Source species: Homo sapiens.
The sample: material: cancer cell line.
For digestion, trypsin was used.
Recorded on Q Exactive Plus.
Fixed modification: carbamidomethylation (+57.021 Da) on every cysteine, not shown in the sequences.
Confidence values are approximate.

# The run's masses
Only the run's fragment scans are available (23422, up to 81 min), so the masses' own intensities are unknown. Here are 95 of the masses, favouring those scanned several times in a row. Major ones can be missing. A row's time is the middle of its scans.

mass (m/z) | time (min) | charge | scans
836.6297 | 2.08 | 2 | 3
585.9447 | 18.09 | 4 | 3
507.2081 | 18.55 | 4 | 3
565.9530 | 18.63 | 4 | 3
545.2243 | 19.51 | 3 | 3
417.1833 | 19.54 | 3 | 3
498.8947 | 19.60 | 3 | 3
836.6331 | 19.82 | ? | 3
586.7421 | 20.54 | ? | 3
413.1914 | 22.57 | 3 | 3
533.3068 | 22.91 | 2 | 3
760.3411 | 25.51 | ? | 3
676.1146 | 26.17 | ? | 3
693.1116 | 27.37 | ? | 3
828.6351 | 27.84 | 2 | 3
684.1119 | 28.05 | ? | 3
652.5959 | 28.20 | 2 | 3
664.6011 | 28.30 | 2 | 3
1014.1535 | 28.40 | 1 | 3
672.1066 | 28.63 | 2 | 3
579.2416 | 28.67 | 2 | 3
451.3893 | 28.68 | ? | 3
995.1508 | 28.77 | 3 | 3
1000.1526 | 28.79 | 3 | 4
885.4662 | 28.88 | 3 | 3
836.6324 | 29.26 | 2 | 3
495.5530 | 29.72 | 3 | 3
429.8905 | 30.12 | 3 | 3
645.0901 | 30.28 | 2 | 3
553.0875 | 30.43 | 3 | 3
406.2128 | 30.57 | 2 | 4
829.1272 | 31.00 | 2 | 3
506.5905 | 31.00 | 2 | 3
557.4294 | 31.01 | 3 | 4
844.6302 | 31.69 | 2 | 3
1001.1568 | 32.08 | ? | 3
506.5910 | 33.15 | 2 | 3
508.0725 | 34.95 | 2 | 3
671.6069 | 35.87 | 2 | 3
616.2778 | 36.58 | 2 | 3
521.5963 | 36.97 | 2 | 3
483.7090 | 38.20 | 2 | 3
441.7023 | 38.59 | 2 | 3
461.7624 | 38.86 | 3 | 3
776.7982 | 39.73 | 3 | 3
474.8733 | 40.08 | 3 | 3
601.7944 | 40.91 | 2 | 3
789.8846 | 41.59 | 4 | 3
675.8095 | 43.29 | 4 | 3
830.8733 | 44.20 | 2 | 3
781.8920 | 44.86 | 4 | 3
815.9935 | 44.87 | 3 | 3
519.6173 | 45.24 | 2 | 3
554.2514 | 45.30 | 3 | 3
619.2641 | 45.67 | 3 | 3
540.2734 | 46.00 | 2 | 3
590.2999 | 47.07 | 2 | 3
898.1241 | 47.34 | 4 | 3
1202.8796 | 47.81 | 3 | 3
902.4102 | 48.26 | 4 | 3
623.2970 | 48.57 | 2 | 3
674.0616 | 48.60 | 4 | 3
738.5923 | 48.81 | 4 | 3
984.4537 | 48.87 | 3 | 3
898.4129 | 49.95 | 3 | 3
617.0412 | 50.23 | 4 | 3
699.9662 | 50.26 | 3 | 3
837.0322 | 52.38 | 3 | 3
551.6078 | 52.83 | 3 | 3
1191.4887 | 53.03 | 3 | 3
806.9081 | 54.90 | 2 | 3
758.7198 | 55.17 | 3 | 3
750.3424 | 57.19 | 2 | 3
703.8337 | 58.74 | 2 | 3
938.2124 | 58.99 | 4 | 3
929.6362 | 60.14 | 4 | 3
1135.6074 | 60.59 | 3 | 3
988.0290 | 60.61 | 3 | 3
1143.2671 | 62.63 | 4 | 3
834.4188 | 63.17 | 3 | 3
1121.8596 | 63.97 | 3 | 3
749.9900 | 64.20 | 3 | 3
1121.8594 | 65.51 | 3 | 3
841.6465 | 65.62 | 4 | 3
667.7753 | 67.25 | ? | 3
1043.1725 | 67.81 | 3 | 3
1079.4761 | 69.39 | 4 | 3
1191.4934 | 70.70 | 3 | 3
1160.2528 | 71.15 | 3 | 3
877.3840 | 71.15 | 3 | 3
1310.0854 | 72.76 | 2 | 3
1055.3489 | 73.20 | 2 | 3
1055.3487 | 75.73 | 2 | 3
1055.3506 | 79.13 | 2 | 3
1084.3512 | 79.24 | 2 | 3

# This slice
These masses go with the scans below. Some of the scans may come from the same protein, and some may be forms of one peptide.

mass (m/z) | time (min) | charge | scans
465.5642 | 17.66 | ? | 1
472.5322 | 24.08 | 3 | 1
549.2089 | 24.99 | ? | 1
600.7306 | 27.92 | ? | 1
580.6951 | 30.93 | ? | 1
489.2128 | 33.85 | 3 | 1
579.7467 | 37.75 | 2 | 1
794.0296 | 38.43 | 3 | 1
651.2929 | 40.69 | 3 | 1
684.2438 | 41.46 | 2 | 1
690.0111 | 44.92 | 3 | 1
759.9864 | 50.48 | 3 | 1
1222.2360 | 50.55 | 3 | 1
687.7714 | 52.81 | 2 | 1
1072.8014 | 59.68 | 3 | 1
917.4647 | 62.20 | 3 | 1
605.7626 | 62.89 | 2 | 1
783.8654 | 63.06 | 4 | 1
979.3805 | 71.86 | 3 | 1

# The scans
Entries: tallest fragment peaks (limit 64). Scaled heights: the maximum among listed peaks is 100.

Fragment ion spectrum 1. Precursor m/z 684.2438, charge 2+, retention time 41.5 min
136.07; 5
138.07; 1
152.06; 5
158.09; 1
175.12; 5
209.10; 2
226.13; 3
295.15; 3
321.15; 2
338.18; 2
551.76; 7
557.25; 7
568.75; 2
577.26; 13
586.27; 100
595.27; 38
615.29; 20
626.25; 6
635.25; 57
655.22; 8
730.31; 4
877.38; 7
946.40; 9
Top candidate: S(+79.97)RS(+79.97)FDYNYR
Posterior probability: 0.99
Protein: Serine/arginine-rich splicing factor 10 (SRSF10, O75494)
Peak assignments: 136.07 = Y immonium, 158.09 = y1-NH3, 175.12 = y1, 226.13 = b2-H3PO4, 321.15 = y2-NH3, 338.18 = y2, 551.76 = y8-H3PO4^2+, 615.29 = y4, 635.25 = precursor-H3PO4^2+, 655.22 = b5-H3PO4, 730.31 = y5, 877.38 = y6, 946.40 = y7-H3PO4

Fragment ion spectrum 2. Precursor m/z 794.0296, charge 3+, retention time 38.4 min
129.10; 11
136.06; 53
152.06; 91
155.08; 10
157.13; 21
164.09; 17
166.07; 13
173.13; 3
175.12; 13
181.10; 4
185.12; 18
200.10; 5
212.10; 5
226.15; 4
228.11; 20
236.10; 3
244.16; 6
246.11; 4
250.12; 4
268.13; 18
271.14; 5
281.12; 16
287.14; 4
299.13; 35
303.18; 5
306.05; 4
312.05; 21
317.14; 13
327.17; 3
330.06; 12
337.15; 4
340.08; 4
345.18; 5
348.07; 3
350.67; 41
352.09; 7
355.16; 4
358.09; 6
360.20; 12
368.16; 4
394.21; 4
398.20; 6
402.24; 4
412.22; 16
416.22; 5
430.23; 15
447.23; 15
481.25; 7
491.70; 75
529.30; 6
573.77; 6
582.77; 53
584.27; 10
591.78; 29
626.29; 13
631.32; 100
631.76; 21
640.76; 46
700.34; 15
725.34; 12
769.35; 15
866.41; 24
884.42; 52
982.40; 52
Top candidate: ALSSAVQASPTSPGGSPSS(+79.97)PSSGQR
Posterior probability: 0.90
Protein: Histone-lysine N-methyltransferase 2A (KMT2A, Q03164)
Peak assignments: 155.08 = internal PG, 157.13 = a2, 175.12 = y1, 200.10 = internal QA, 212.10 = internal PGG, 244.16 = a3, 246.11 = internal SSA, 287.14 = internal QAS, 299.13 = internal SPGG, 303.18 = y2, 345.18 = internal SSAV, 350.67 = y7-H3PO4^2+, 352.09 = internal PSS(+79.97), 360.20 = y3, 402.24 = a5, 412.22 = b5-H2O, 430.23 = b5, 447.23 = y4, 491.70 = y9^2+, 529.30 = b6, 591.78 = y13-H3PO4^2+, 631.32 = y6, 631.76 = y13-H2O^2+, 640.76 = y13^2+, 700.34 = y7-H3PO4, 884.42 = y9-H3PO4, 982.40 = y9

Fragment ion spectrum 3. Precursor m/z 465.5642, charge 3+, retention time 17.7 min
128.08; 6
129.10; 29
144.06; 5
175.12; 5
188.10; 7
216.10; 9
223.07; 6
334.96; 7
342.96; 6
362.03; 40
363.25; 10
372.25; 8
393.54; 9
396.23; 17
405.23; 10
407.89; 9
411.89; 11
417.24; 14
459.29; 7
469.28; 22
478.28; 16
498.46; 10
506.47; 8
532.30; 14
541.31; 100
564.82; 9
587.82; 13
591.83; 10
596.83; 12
Top candidate: NTGS(+79.97)PDRKPSKK
Posterior probability: 0.90
Protein: Tyrosine-protein kinase BAZ1B (BAZ1B, Q9UIG0)
Peak assignments: 129.10 = y1-H2O, 188.10 = a2, 216.10 = b2, 363.25 = y6-H2O^2+, 372.25 = y6^2+, 459.29 = y4, 469.28 = y8-H2O^2+, 478.28 = y8^2+, 541.31 = y10-H3PO4^2+, 591.83 = y11-H3PO4^2+

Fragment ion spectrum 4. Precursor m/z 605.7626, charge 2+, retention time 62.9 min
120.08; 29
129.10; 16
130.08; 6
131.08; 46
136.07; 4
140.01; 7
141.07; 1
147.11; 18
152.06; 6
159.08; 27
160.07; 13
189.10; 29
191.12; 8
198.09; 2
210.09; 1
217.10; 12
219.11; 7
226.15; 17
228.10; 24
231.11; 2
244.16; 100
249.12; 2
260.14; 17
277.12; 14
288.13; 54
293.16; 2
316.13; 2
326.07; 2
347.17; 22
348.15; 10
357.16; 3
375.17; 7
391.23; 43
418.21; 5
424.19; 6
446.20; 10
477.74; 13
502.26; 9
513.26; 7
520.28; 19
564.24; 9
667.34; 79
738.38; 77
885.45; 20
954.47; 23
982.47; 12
Top candidate: SAS(+79.97)FAFEFPK
Posterior probability: 0.99
Protein: Inactive tyrosine-protein kinase PRAG1 (PRAG1, Q86YV5)
Peak assignments: 120.08 = F immonium, 129.10 = y1-H2O, 130.08 = y1-NH3, 131.08 = a2, 141.07 = b2-H2O, 147.11 = y1, 159.08 = b2, 191.12 = internal FA-CO, 219.11 = internal FA, 226.15 = y2-H2O, 228.10 = b3-H3PO4, 244.16 = y2, 249.12 = internal FE-CO, 277.12 = internal FE, 326.07 = b3, 375.17 = b4-H3PO4, 391.23 = y3, 424.19 = internal FEF, 446.20 = b5-H3PO4, 477.74 = y8-H3PO4^2+, 502.26 = y4-H2O, 513.26 = y9-H3PO4^2+, 520.28 = y4, 667.34 = y5, 738.38 = y6, 885.45 = y7, 954.47 = y8-H3PO4

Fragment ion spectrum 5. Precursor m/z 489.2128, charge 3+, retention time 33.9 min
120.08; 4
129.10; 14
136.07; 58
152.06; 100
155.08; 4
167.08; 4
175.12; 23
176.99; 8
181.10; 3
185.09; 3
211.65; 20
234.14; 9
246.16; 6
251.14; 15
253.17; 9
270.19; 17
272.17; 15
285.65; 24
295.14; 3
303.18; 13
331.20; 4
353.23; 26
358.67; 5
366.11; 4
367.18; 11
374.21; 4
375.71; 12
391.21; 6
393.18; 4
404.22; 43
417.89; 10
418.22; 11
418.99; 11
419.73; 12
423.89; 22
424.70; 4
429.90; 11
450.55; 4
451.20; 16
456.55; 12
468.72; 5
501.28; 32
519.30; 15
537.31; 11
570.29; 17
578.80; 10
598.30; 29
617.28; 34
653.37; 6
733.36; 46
Top candidate: IRT(+79.97)PSYS(+79.97)PTQR
Posterior probability: 0.98
Protein: Histone-lysine N-methyltransferase 2A (KMT2A, Q03164)
Peak assignments: 136.07 = Y immonium, 167.08 = internal PS-H2O, 175.12 = y1, 185.09 = internal PS, 251.14 = y4^2+, 253.17 = b2-NH3, 270.19 = b2, 285.65 = y5-H3PO4^2+, 303.18 = y2, 353.23 = b3-H3PO4, 367.18 = y6-H3PO4^2+, 404.22 = y3, 451.20 = b3, 456.55 = precursor-H3PO4^3+, 501.28 = y4, 537.31 = b5-H3PO4, 570.29 = y5-H3PO4, 617.28 = b5-H2O, 733.36 = y6-H3PO4

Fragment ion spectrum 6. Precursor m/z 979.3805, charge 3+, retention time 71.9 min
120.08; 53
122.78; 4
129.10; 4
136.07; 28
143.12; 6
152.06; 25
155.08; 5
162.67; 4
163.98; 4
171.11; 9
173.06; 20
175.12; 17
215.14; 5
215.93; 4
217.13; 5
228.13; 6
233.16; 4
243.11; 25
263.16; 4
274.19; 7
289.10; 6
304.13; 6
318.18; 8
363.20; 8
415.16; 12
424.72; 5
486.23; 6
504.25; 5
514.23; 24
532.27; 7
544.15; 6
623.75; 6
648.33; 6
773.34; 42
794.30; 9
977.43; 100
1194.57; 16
Top candidate: AVFGESGGGGGS(+79.97)GEDEQFLGFGS(+79.97)DEEVR
Posterior probability: 0.50
Also possible: AVFGES(+79.97)GGGGGSGEDEQFLGFGS(+79.97)DEEVR, probability 0.40
The site of the modification is ambiguous.
Protein: Histone-lysine N-methyltransferase 2A (KMT2A, Q03164)
Peak assignments under the best match: 120.08 = F immonium, 143.12 = a2, 171.11 = b2, 175.12 = y1, 274.19 = y2, 318.18 = b3, 532.27 = y4, 773.34 = y7-H3PO4, 977.43 = y9-H3PO4

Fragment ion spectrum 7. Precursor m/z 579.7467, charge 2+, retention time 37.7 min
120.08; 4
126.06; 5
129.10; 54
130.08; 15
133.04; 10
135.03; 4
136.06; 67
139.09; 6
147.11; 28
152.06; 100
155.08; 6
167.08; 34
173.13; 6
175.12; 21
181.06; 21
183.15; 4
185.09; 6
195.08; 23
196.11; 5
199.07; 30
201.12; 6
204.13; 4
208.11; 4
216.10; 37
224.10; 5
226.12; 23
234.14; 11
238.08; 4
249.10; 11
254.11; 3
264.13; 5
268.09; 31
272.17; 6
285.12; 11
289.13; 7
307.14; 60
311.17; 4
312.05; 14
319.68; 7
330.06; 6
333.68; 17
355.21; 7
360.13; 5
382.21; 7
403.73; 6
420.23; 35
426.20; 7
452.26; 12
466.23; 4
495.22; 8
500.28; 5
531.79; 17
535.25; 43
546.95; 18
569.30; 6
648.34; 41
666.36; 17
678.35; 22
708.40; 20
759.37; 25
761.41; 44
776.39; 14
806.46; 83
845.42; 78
Top candidate: SQS(+79.97)QLDLCK
Posterior probability: 0.99
Protein: Iroquois-class homeodomain protein IRX-5 (IRX5, P78411)
Peak assignments: 129.10 = y1-H2O, 130.08 = y1-NH3, 133.04 = C(cam) immonium, 147.11 = y1, 199.07 = b2-NH3, 216.10 = b2, 285.12 = b3-H3PO4, 289.13 = y2-H2O, 307.14 = y2, 420.23 = y3, 535.25 = y4, 648.34 = y5, 759.37 = y6-NH3, 776.39 = y6, 845.42 = y7-H3PO4

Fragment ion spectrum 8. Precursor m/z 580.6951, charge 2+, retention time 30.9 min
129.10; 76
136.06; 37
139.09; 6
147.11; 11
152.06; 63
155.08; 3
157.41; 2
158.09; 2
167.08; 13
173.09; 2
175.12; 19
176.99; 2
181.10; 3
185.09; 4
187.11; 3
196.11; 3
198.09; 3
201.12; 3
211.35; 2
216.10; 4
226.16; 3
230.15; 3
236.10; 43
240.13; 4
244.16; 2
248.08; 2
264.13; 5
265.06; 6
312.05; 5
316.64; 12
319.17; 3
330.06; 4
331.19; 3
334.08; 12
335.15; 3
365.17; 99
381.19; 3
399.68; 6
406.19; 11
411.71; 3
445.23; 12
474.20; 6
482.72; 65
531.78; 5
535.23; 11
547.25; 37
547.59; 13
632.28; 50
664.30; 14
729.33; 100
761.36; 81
Top candidate: S(+79.97)PS(+79.97)PPEACR
Posterior probability: 0.99
Protein: Interferon regulatory factor 8 (IRF8, Q02556)
Peak assignments: 158.09 = y1-NH3, 167.08 = b2-H3PO4, 175.12 = y1, 265.06 = b2, 316.64 = y5^2+, 334.08 = b3-H3PO4, 335.15 = y2, 365.17 = y6^2+, 399.68 = y7-H3PO4^2+, 406.19 = y3, 535.23 = y4, 632.28 = y5, 729.33 = y6

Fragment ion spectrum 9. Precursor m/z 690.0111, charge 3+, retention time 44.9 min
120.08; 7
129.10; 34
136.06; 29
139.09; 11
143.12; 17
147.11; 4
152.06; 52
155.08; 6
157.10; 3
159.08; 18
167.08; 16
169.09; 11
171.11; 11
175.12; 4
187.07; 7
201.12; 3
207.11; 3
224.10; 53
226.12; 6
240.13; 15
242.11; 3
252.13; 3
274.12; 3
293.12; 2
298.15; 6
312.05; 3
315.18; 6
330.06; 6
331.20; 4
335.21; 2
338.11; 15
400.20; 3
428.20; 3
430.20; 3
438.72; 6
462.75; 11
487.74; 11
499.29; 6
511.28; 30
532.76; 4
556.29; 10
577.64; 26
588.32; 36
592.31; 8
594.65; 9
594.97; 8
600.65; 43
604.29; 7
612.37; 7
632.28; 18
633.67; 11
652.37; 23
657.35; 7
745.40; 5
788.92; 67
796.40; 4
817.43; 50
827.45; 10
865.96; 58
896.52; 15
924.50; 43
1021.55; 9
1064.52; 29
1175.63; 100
Top candidate: AVS(+79.97)PGSWKPGPPGSPRPWK
Posterior probability: 0.99
Protein: Chromosome alignment-maintaining phosphoprotein 1 (CHAMP1, Q96JM3)
Peak assignments: 129.10 = y1-H2O, 143.12 = a2, 147.11 = y1, 155.08 = internal PG, 171.11 = b2, 207.11 = y3-NH3^2+, 224.10 = internal PGS-H2O, 240.13 = b3-H3PO4, 242.11 = internal PGS, 252.13 = internal PGP, 274.12 = internal SW, 315.18 = y2-H2O, 338.11 = b3, 462.75 = y8^2+, 511.28 = y9^2+, 556.29 = internal PGSWK, 577.64 = y16^3+, 588.32 = y11^2+, 592.31 = internal PPGSPR, 652.37 = y12^2+, 657.35 = precursor-H3PO4^3+, 745.40 = y13^2+, 788.92 = y14^2+, 817.43 = y15^2+, 827.45 = y7, 865.96 = y16^2+, 924.50 = y8, 1021.55 = y9, 1175.63 = y11

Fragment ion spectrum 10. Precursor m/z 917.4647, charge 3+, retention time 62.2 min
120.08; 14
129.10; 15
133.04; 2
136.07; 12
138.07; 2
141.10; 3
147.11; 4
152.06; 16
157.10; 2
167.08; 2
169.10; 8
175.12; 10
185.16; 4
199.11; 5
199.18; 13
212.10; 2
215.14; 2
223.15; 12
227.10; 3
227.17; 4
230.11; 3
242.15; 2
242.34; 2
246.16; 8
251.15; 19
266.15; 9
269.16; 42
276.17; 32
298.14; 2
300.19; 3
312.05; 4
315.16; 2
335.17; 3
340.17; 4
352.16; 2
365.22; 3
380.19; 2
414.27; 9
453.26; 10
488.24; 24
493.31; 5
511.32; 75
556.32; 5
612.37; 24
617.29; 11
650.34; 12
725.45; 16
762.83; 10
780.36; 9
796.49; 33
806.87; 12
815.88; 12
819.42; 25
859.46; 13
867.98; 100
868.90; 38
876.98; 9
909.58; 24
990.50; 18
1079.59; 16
Top candidate: HIELGVTGGGS(+79.97)PENGDGALLAITPPAVK
Posterior probability: 0.80
Also possible: HIELGVT(+79.97)GGGSPENGDGALLAITPPAVK, probability 0.10
The site of the modification is ambiguous.
Protein: Helicase SRCAP (SRCAP, Q6ZRS2)
Peak assignments under the best match: 129.10 = y1-H2O, 147.11 = y1, 223.15 = a2, 242.15 = internal GAL, 251.15 = b2, 266.15 = internal PPA, 300.19 = y3-NH3, 315.16 = internal GVTG, 365.22 = internal PPAV, 380.19 = b3, 414.27 = y4, 511.32 = y5, 612.37 = y6, 725.45 = y7, 780.36 = b17-H3PO4^2+, 796.49 = y8, 815.88 = b18-H3PO4^2+, 909.58 = y9, 990.50 = b11-H3PO4

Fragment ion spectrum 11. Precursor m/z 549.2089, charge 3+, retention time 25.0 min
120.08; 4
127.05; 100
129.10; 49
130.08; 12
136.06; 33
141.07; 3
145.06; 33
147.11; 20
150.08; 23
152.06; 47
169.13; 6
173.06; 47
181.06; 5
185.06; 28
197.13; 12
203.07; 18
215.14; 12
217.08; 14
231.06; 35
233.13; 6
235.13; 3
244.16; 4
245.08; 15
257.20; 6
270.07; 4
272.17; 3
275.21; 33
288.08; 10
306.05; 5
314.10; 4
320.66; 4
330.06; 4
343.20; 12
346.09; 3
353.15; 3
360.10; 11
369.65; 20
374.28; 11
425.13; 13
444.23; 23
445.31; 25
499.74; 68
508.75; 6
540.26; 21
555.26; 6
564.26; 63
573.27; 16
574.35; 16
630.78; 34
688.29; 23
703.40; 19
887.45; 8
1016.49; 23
Top candidate: GDDDEES(+79.97)DEEAVKK
Posterior probability: 0.99
Protein: U4/U6 small nuclear ribonucleoprotein Prp3 (PRPF3, O43395)
Peak assignments: 129.10 = y1-H2O, 130.08 = y1-NH3, 145.06 = a2, 147.11 = y1, 173.06 = b2, 257.20 = y2-H2O, 270.07 = b3-H2O, 275.21 = y2, 288.08 = b3, 343.20 = y6-H2O^2+, 346.09 = internal DDD, 360.10 = internal DDE, 374.28 = y3, 444.23 = y8-H3PO4^2+, 445.31 = y4, 508.75 = y9-H3PO4^2+, 573.27 = y10-H3PO4^2+, 574.35 = y5, 630.78 = y11-H3PO4^2+, 688.29 = y12-H3PO4^2+, 703.40 = y6, 887.45 = y8-H3PO4, 1016.49 = y9-H3PO4

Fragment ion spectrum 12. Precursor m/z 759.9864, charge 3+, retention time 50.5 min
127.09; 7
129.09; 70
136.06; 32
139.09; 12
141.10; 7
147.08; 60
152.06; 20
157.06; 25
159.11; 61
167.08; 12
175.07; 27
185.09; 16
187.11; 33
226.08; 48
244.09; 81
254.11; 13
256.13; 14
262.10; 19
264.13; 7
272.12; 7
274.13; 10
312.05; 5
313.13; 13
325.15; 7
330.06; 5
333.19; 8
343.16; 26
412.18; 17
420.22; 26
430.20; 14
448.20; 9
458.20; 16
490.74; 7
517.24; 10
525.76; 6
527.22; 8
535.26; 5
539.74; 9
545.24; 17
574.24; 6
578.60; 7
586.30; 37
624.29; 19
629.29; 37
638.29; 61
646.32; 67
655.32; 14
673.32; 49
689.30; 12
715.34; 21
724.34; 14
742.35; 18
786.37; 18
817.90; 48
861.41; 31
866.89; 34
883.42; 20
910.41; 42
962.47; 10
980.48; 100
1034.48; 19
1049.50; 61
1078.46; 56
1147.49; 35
Top candidate: SSSVSPSSWKS(+79.97)PPAS(+79.97)PESWK
Posterior probability: 0.98
Protein: Chromosome alignment-maintaining phosphoprotein 1 (CHAMP1, Q96JM3)
Peak assignments: 157.06 = b2-H2O, 167.08 = internal SP-H2O, 175.07 = b2, 185.09 = internal SP, 187.11 = internal SV, 244.09 = b3-H2O, 254.11 = internal SPS-H2O, 262.10 = b3, 272.12 = internal SPS, 333.19 = y2, 343.16 = b4-H2O, 420.22 = y3, 448.20 = b5, 458.20 = internal PSSW, 490.74 = y9-H3PO4^2+, 539.74 = y9^2+, 574.24 = y10-H3PO4^2+, 586.30 = internal PSSWK, 629.29 = y5-NH3, 638.29 = y11-H3PO4^2+, 646.32 = y5, 715.34 = y6-H3PO4, 786.37 = y7-H3PO4, 866.89 = y15-H3PO4^2+, 883.42 = y8-H3PO4, 910.41 = y16-H3PO4^2+, 980.48 = y9-H3PO4, 1078.46 = y9, 1147.49 = y10-H3PO4

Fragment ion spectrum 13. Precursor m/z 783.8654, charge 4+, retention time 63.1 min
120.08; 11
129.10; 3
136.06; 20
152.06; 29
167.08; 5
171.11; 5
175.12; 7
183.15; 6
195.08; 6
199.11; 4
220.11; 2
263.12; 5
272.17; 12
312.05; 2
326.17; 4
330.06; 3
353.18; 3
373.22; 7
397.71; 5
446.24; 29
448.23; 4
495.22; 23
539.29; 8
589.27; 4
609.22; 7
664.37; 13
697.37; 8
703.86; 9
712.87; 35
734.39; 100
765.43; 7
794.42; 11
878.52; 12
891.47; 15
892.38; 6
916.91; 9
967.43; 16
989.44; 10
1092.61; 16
Top candidate: TPLDLFAHFGPEPGDHSDPLPPSAPS(+79.97)PTR
Posterior probability: 0.80
Also possible: TPLDLFAHFGPEPGDHSDPLPPS(+79.97)APSPTR, probability 0.05
The site of the modification is ambiguous.
Protein: Zinc finger protein 687 (ZNF687, Q8N1G0)
Peak assignments under the best match: 120.08 = F immonium, 171.11 = a2, 175.12 = y1, 199.11 = b2, 326.17 = internal PLD, 353.18 = internal PPSA, 373.22 = y3, 397.71 = y8-H3PO4^2+, 446.24 = y9-H3PO4^2+, 448.23 = b8^2+, 495.22 = y9^2+, 539.29 = y5-H3PO4, 609.22 = internal PGDHSD, 697.37 = y7-H3PO4, 794.42 = y8-H3PO4, 891.47 = y9-H3PO4, 892.38 = y8, 967.43 = b18^2+, 989.44 = y9

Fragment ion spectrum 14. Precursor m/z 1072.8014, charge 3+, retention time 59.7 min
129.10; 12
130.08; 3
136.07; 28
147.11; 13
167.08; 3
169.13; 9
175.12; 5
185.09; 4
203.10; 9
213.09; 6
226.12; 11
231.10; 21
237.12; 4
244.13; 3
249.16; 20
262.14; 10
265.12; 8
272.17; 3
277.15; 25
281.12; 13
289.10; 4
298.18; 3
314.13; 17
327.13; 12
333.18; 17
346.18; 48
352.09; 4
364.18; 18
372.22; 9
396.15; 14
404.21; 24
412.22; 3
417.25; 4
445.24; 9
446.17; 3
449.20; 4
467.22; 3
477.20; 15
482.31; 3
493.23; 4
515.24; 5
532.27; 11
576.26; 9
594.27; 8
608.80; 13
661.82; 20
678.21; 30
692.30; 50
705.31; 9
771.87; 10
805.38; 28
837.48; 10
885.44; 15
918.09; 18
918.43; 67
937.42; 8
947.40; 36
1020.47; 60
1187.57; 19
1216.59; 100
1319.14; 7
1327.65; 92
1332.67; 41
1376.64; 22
Top candidate: TETYVEANMGLNPSS(+79.97)PNDPVTNICQAADK
Posterior probability: 0.65
Also possible: TETYVEANMGLNPS(+79.97)SPNDPVTNICQAADK, probability 0.25
The site of the modification is ambiguous.
Protein: Retinoic acid receptor RXR-alpha (RXRA, P19793)
Peak assignments under the best match: 129.10 = y1-H2O, 130.08 = y1-NH3, 136.07 = Y immonium, 147.11 = y1, 167.08 = internal PS-H2O, 185.09 = internal PS, 203.10 = a2, 213.09 = b2-H2O, 231.10 = b2, 237.12 = internal TY-CO, 244.13 = y2-H2O, 262.14 = y2, 265.12 = internal TY, 289.10 = internal CQ, 298.18 = internal PVT, 314.13 = b3-H2O, 327.13 = internal PND, 333.18 = y3, 346.18 = internal TYV-H2O, 352.09 = internal PSS(+79.97), 364.18 = internal TYV, 404.21 = y4, 412.22 = internal LNPS, 446.17 = internal EANM, 477.20 = b4-H2O, 515.24 = y5-NH3, 532.27 = y5, 576.26 = b5-H2O, 594.27 = b5, 608.80 = y11^2+, 678.21 = internal PSS(+79.97)PND, 692.30 = y6, 705.31 = b6-H2O, 771.87 = y14^2+, 805.38 = y7, 947.40 = y17^2+, 1020.47 = y9, 1216.59 = y11

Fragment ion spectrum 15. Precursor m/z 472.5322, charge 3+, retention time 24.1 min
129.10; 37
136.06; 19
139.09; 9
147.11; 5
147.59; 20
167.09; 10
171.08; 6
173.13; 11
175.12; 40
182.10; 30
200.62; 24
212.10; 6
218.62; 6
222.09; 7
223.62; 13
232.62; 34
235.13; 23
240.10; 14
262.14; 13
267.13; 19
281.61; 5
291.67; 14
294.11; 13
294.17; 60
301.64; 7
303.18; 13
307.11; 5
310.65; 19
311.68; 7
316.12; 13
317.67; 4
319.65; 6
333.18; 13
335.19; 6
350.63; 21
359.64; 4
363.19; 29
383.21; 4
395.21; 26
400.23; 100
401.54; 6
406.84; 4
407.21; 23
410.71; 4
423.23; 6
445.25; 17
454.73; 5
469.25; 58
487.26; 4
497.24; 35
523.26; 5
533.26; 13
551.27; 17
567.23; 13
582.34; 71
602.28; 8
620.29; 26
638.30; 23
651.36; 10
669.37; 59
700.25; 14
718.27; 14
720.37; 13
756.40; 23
Top candidate: RHS(+79.97)TSSLS(+79.97)PQR
Posterior probability: 0.95
Protein: Histone-lysine N-methyltransferase 2A (KMT2A, Q03164)
Peak assignments: 147.59 = b2^2+, 175.12 = y1, 182.10 = b3-H3PO4^2+, 200.62 = y3^2+, 232.62 = b4-H3PO4^2+, 235.13 = y4-H3PO4^2+, 281.61 = b4^2+, 291.67 = y5-H3PO4^2+, 294.17 = b2, 303.18 = y2, 316.12 = b5-H2O^2+, 319.65 = b6-H3PO4^2+, 335.19 = y6-H3PO4^2+, 359.64 = b6-H2O^2+, 363.19 = b3-H3PO4, 383.21 = y3-NH3, 400.23 = y3, 469.25 = y4-H3PO4, 551.27 = b5-H3PO4, 567.23 = y4, 582.34 = y5-H3PO4, 638.30 = b6-H3PO4, 669.37 = y6-H3PO4, 718.27 = b6-H2O, 756.40 = y7-H3PO4

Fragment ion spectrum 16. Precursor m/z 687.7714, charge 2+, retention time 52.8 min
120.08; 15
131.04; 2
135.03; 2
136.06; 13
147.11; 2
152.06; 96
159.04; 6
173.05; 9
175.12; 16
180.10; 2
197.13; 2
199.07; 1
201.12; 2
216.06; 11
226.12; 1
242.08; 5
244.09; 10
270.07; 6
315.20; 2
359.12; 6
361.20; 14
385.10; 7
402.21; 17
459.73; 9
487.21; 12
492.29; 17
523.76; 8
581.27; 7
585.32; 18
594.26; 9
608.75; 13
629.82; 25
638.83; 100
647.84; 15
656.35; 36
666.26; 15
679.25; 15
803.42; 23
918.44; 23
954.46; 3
Top candidate: unidentified

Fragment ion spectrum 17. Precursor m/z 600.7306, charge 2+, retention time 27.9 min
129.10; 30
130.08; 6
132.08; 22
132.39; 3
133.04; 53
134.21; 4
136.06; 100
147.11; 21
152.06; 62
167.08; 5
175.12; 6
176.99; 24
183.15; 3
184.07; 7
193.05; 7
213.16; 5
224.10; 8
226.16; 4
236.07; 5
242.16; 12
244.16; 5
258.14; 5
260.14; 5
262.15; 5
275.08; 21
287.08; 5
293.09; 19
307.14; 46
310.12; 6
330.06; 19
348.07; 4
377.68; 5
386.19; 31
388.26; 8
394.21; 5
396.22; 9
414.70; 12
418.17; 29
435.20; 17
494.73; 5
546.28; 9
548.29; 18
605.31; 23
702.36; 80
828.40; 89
Top candidate: GGCGS(+79.97)PGLQCK
Posterior probability: 0.99
Protein: Inactive tyrosine-protein kinase PRAG1 (PRAG1, Q86YV5)
Peak assignments: 129.10 = y1-H2O, 130.08 = y1-NH3, 133.04 = C(cam) immonium, 147.11 = y1, 275.08 = b3, 307.14 = y2, 386.19 = y7-H3PO4^2+, 396.22 = internal PGLQ, 414.70 = y8-H3PO4^2+, 418.17 = y3-NH3, 435.20 = y3, 548.29 = y4, 605.31 = y5, 702.36 = y6, 828.40 = y8-H3PO4

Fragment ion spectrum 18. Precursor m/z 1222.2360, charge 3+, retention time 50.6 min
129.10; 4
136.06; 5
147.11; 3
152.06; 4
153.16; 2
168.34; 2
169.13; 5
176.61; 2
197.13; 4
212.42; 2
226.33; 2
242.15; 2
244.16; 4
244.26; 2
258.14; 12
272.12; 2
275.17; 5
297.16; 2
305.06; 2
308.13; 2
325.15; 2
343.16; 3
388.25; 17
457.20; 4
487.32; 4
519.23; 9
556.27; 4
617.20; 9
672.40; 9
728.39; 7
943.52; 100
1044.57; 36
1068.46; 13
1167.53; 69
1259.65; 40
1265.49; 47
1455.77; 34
Top candidate: S(+79.97)HTPNPASYMVPSSASTSVNNPVSQTPSSGQVIQK
Posterior probability: 0.45
Also possible: SHT(+79.97)PNPASYMVPSSASTSVNNPVSQTPSSGQVIQK, probability 0.40
The site of the modification is ambiguous.
Protein: PAN2-PAN3 deadenylation complex subunit PAN3 (PAN3, Q58A45)
Peak assignments under the best match: 129.10 = y1-H2O, 147.11 = y1, 169.13 = internal VP-CO, 197.13 = internal VP, 242.15 = internal IQ, 244.16 = y4^2+, 258.14 = y2-NH3, 275.17 = y2, 305.06 = b2, 308.13 = b3-H3PO4, 343.16 = internal PSSA, 388.25 = y3, 457.20 = internal PSSGQ, 487.32 = y4, 519.23 = b5-H3PO4, 556.27 = internal PSSGQV, 617.20 = b5, 672.40 = y6, 728.39 = y14^2+, 943.52 = y9, 1044.57 = y10, 1068.46 = b10-H3PO4, 1167.53 = b11-H3PO4, 1259.65 = y12, 1265.49 = b11, 1455.77 = y14

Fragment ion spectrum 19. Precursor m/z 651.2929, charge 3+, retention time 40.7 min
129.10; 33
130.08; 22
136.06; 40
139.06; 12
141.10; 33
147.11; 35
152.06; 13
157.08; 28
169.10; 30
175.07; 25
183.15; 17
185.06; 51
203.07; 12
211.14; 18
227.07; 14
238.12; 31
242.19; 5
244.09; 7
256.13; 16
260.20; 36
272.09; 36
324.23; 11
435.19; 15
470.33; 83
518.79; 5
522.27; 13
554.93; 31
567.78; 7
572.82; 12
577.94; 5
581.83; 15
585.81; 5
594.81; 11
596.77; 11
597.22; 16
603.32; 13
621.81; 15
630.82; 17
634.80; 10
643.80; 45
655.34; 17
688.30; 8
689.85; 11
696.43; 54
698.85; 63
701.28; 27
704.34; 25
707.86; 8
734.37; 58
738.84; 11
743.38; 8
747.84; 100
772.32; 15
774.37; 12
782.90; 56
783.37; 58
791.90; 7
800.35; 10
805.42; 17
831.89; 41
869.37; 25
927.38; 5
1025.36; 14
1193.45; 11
Top candidate: DSSPASGTDRDS(+79.97)PEPLLK
Posterior probability: 0.98
Protein: Homeobox protein HMX3 (HMX3, A6NHT5)
Peak assignments: 129.10 = y1-H2O, 130.08 = y1-NH3, 141.10 = internal PA-CO, 147.11 = y1, 169.10 = internal PA, 175.07 = a2, 183.15 = internal PL-CO, 185.06 = b2-H2O, 203.07 = b2, 211.14 = internal PL, 238.12 = internal SPA-H2O, 242.19 = y2-H2O, 256.13 = internal SPA, 260.20 = y2, 272.09 = b3-H2O, 324.23 = internal PLL, 470.33 = y4, 518.79 = y9-H3PO4^2+, 554.93 = y15^3+, 567.78 = y9^2+, 655.34 = y12-H3PO4^2+, 696.43 = y6, 698.85 = y13-H3PO4^2+, 734.37 = y14-H3PO4^2+, 738.84 = y13-H2O^2+, 747.84 = y13^2+, 782.90 = y15-H3PO4^2+, 783.37 = y14^2+, 831.89 = y15^2+

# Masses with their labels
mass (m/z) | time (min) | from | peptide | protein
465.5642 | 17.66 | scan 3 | NTGS(+79.97)PDRKPSKK | BAZ1B
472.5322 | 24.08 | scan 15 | RHS(+79.97)TSSLS(+79.97)PQR | KMT2A
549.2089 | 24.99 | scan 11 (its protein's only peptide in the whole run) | GDDDEES(+79.97)DEEAVKK | PRPF3 (rests on one peptide)
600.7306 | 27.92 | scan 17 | GGCGS(+79.97)PGLQCK | PRAG1
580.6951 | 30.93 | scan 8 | S(+79.97)PS(+79.97)PPEACR | IRF8
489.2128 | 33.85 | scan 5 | IRT(+79.97)PSYS(+79.97)PTQR | KMT2A
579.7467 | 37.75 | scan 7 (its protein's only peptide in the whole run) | SQS(+79.97)QLDLCK | IRX5 (rests on one peptide)
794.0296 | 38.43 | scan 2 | ALSSAVQASPTSPGGSPSS(+79.97)PSSGQR | KMT2A
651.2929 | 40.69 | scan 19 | DSSPASGTDRDS(+79.97)PEPLLK | HMX3
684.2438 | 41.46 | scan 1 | S(+79.97)RS(+79.97)FDYNYR | SRSF10
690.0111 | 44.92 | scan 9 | AVS(+79.97)PGSWKPGPPGSPRPWK | CHAMP1
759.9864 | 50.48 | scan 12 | SSSVSPSSWKS(+79.97)PPAS(+79.97)PESWK | CHAMP1
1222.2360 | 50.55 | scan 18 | S(+79.97)HTPNPASYMVPSSASTSVNNPVSQTPSSGQVIQK (site uncertain) | PAN3
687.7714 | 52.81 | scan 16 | unknown | -
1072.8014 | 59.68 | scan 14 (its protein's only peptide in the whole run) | TETYVEANMGLNPSS(+79.97)PNDPVTNICQAADK (site uncertain) | RXRA (rests on one peptide)
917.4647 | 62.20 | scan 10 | HIELGVTGGGS(+79.97)PENGDGALLAITPPAVK (site uncertain) | SRCAP
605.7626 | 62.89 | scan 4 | SAS(+79.97)FAFEFPK | PRAG1
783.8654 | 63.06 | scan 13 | TPLDLFAHFGPEPGDHSDPLPPSAPS(+79.97)PTR (site uncertain) | ZNF687
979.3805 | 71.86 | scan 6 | AVFGESGGGGGS(+79.97)GEDEQFLGFGS(+79.97)DEEVR (site uncertain) | KMT2A

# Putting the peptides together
- Scans 2, 5, 6 and 15: 4 peptides of Histone-lysine N-methyltransferase 2A (KMT2A, Q03164). These scans cover residues 131-158, 2145-2155, 2194-2204 and 3500-3524 of its 3969 residues.
- Scans 4 and 17: 2 peptides of Inactive tyrosine-protein kinase PRAG1 (PRAG1, Q86YV5). These scans cover residues 694-703 and 903-913 of its 1406 residues.
- Scans 9 and 12: 2 peptides of Chromosome alignment-maintaining phosphoprotein 1 (CHAMP1, Q96JM3). These scans cover residues 306-324 and 372-391 of its 812 residues.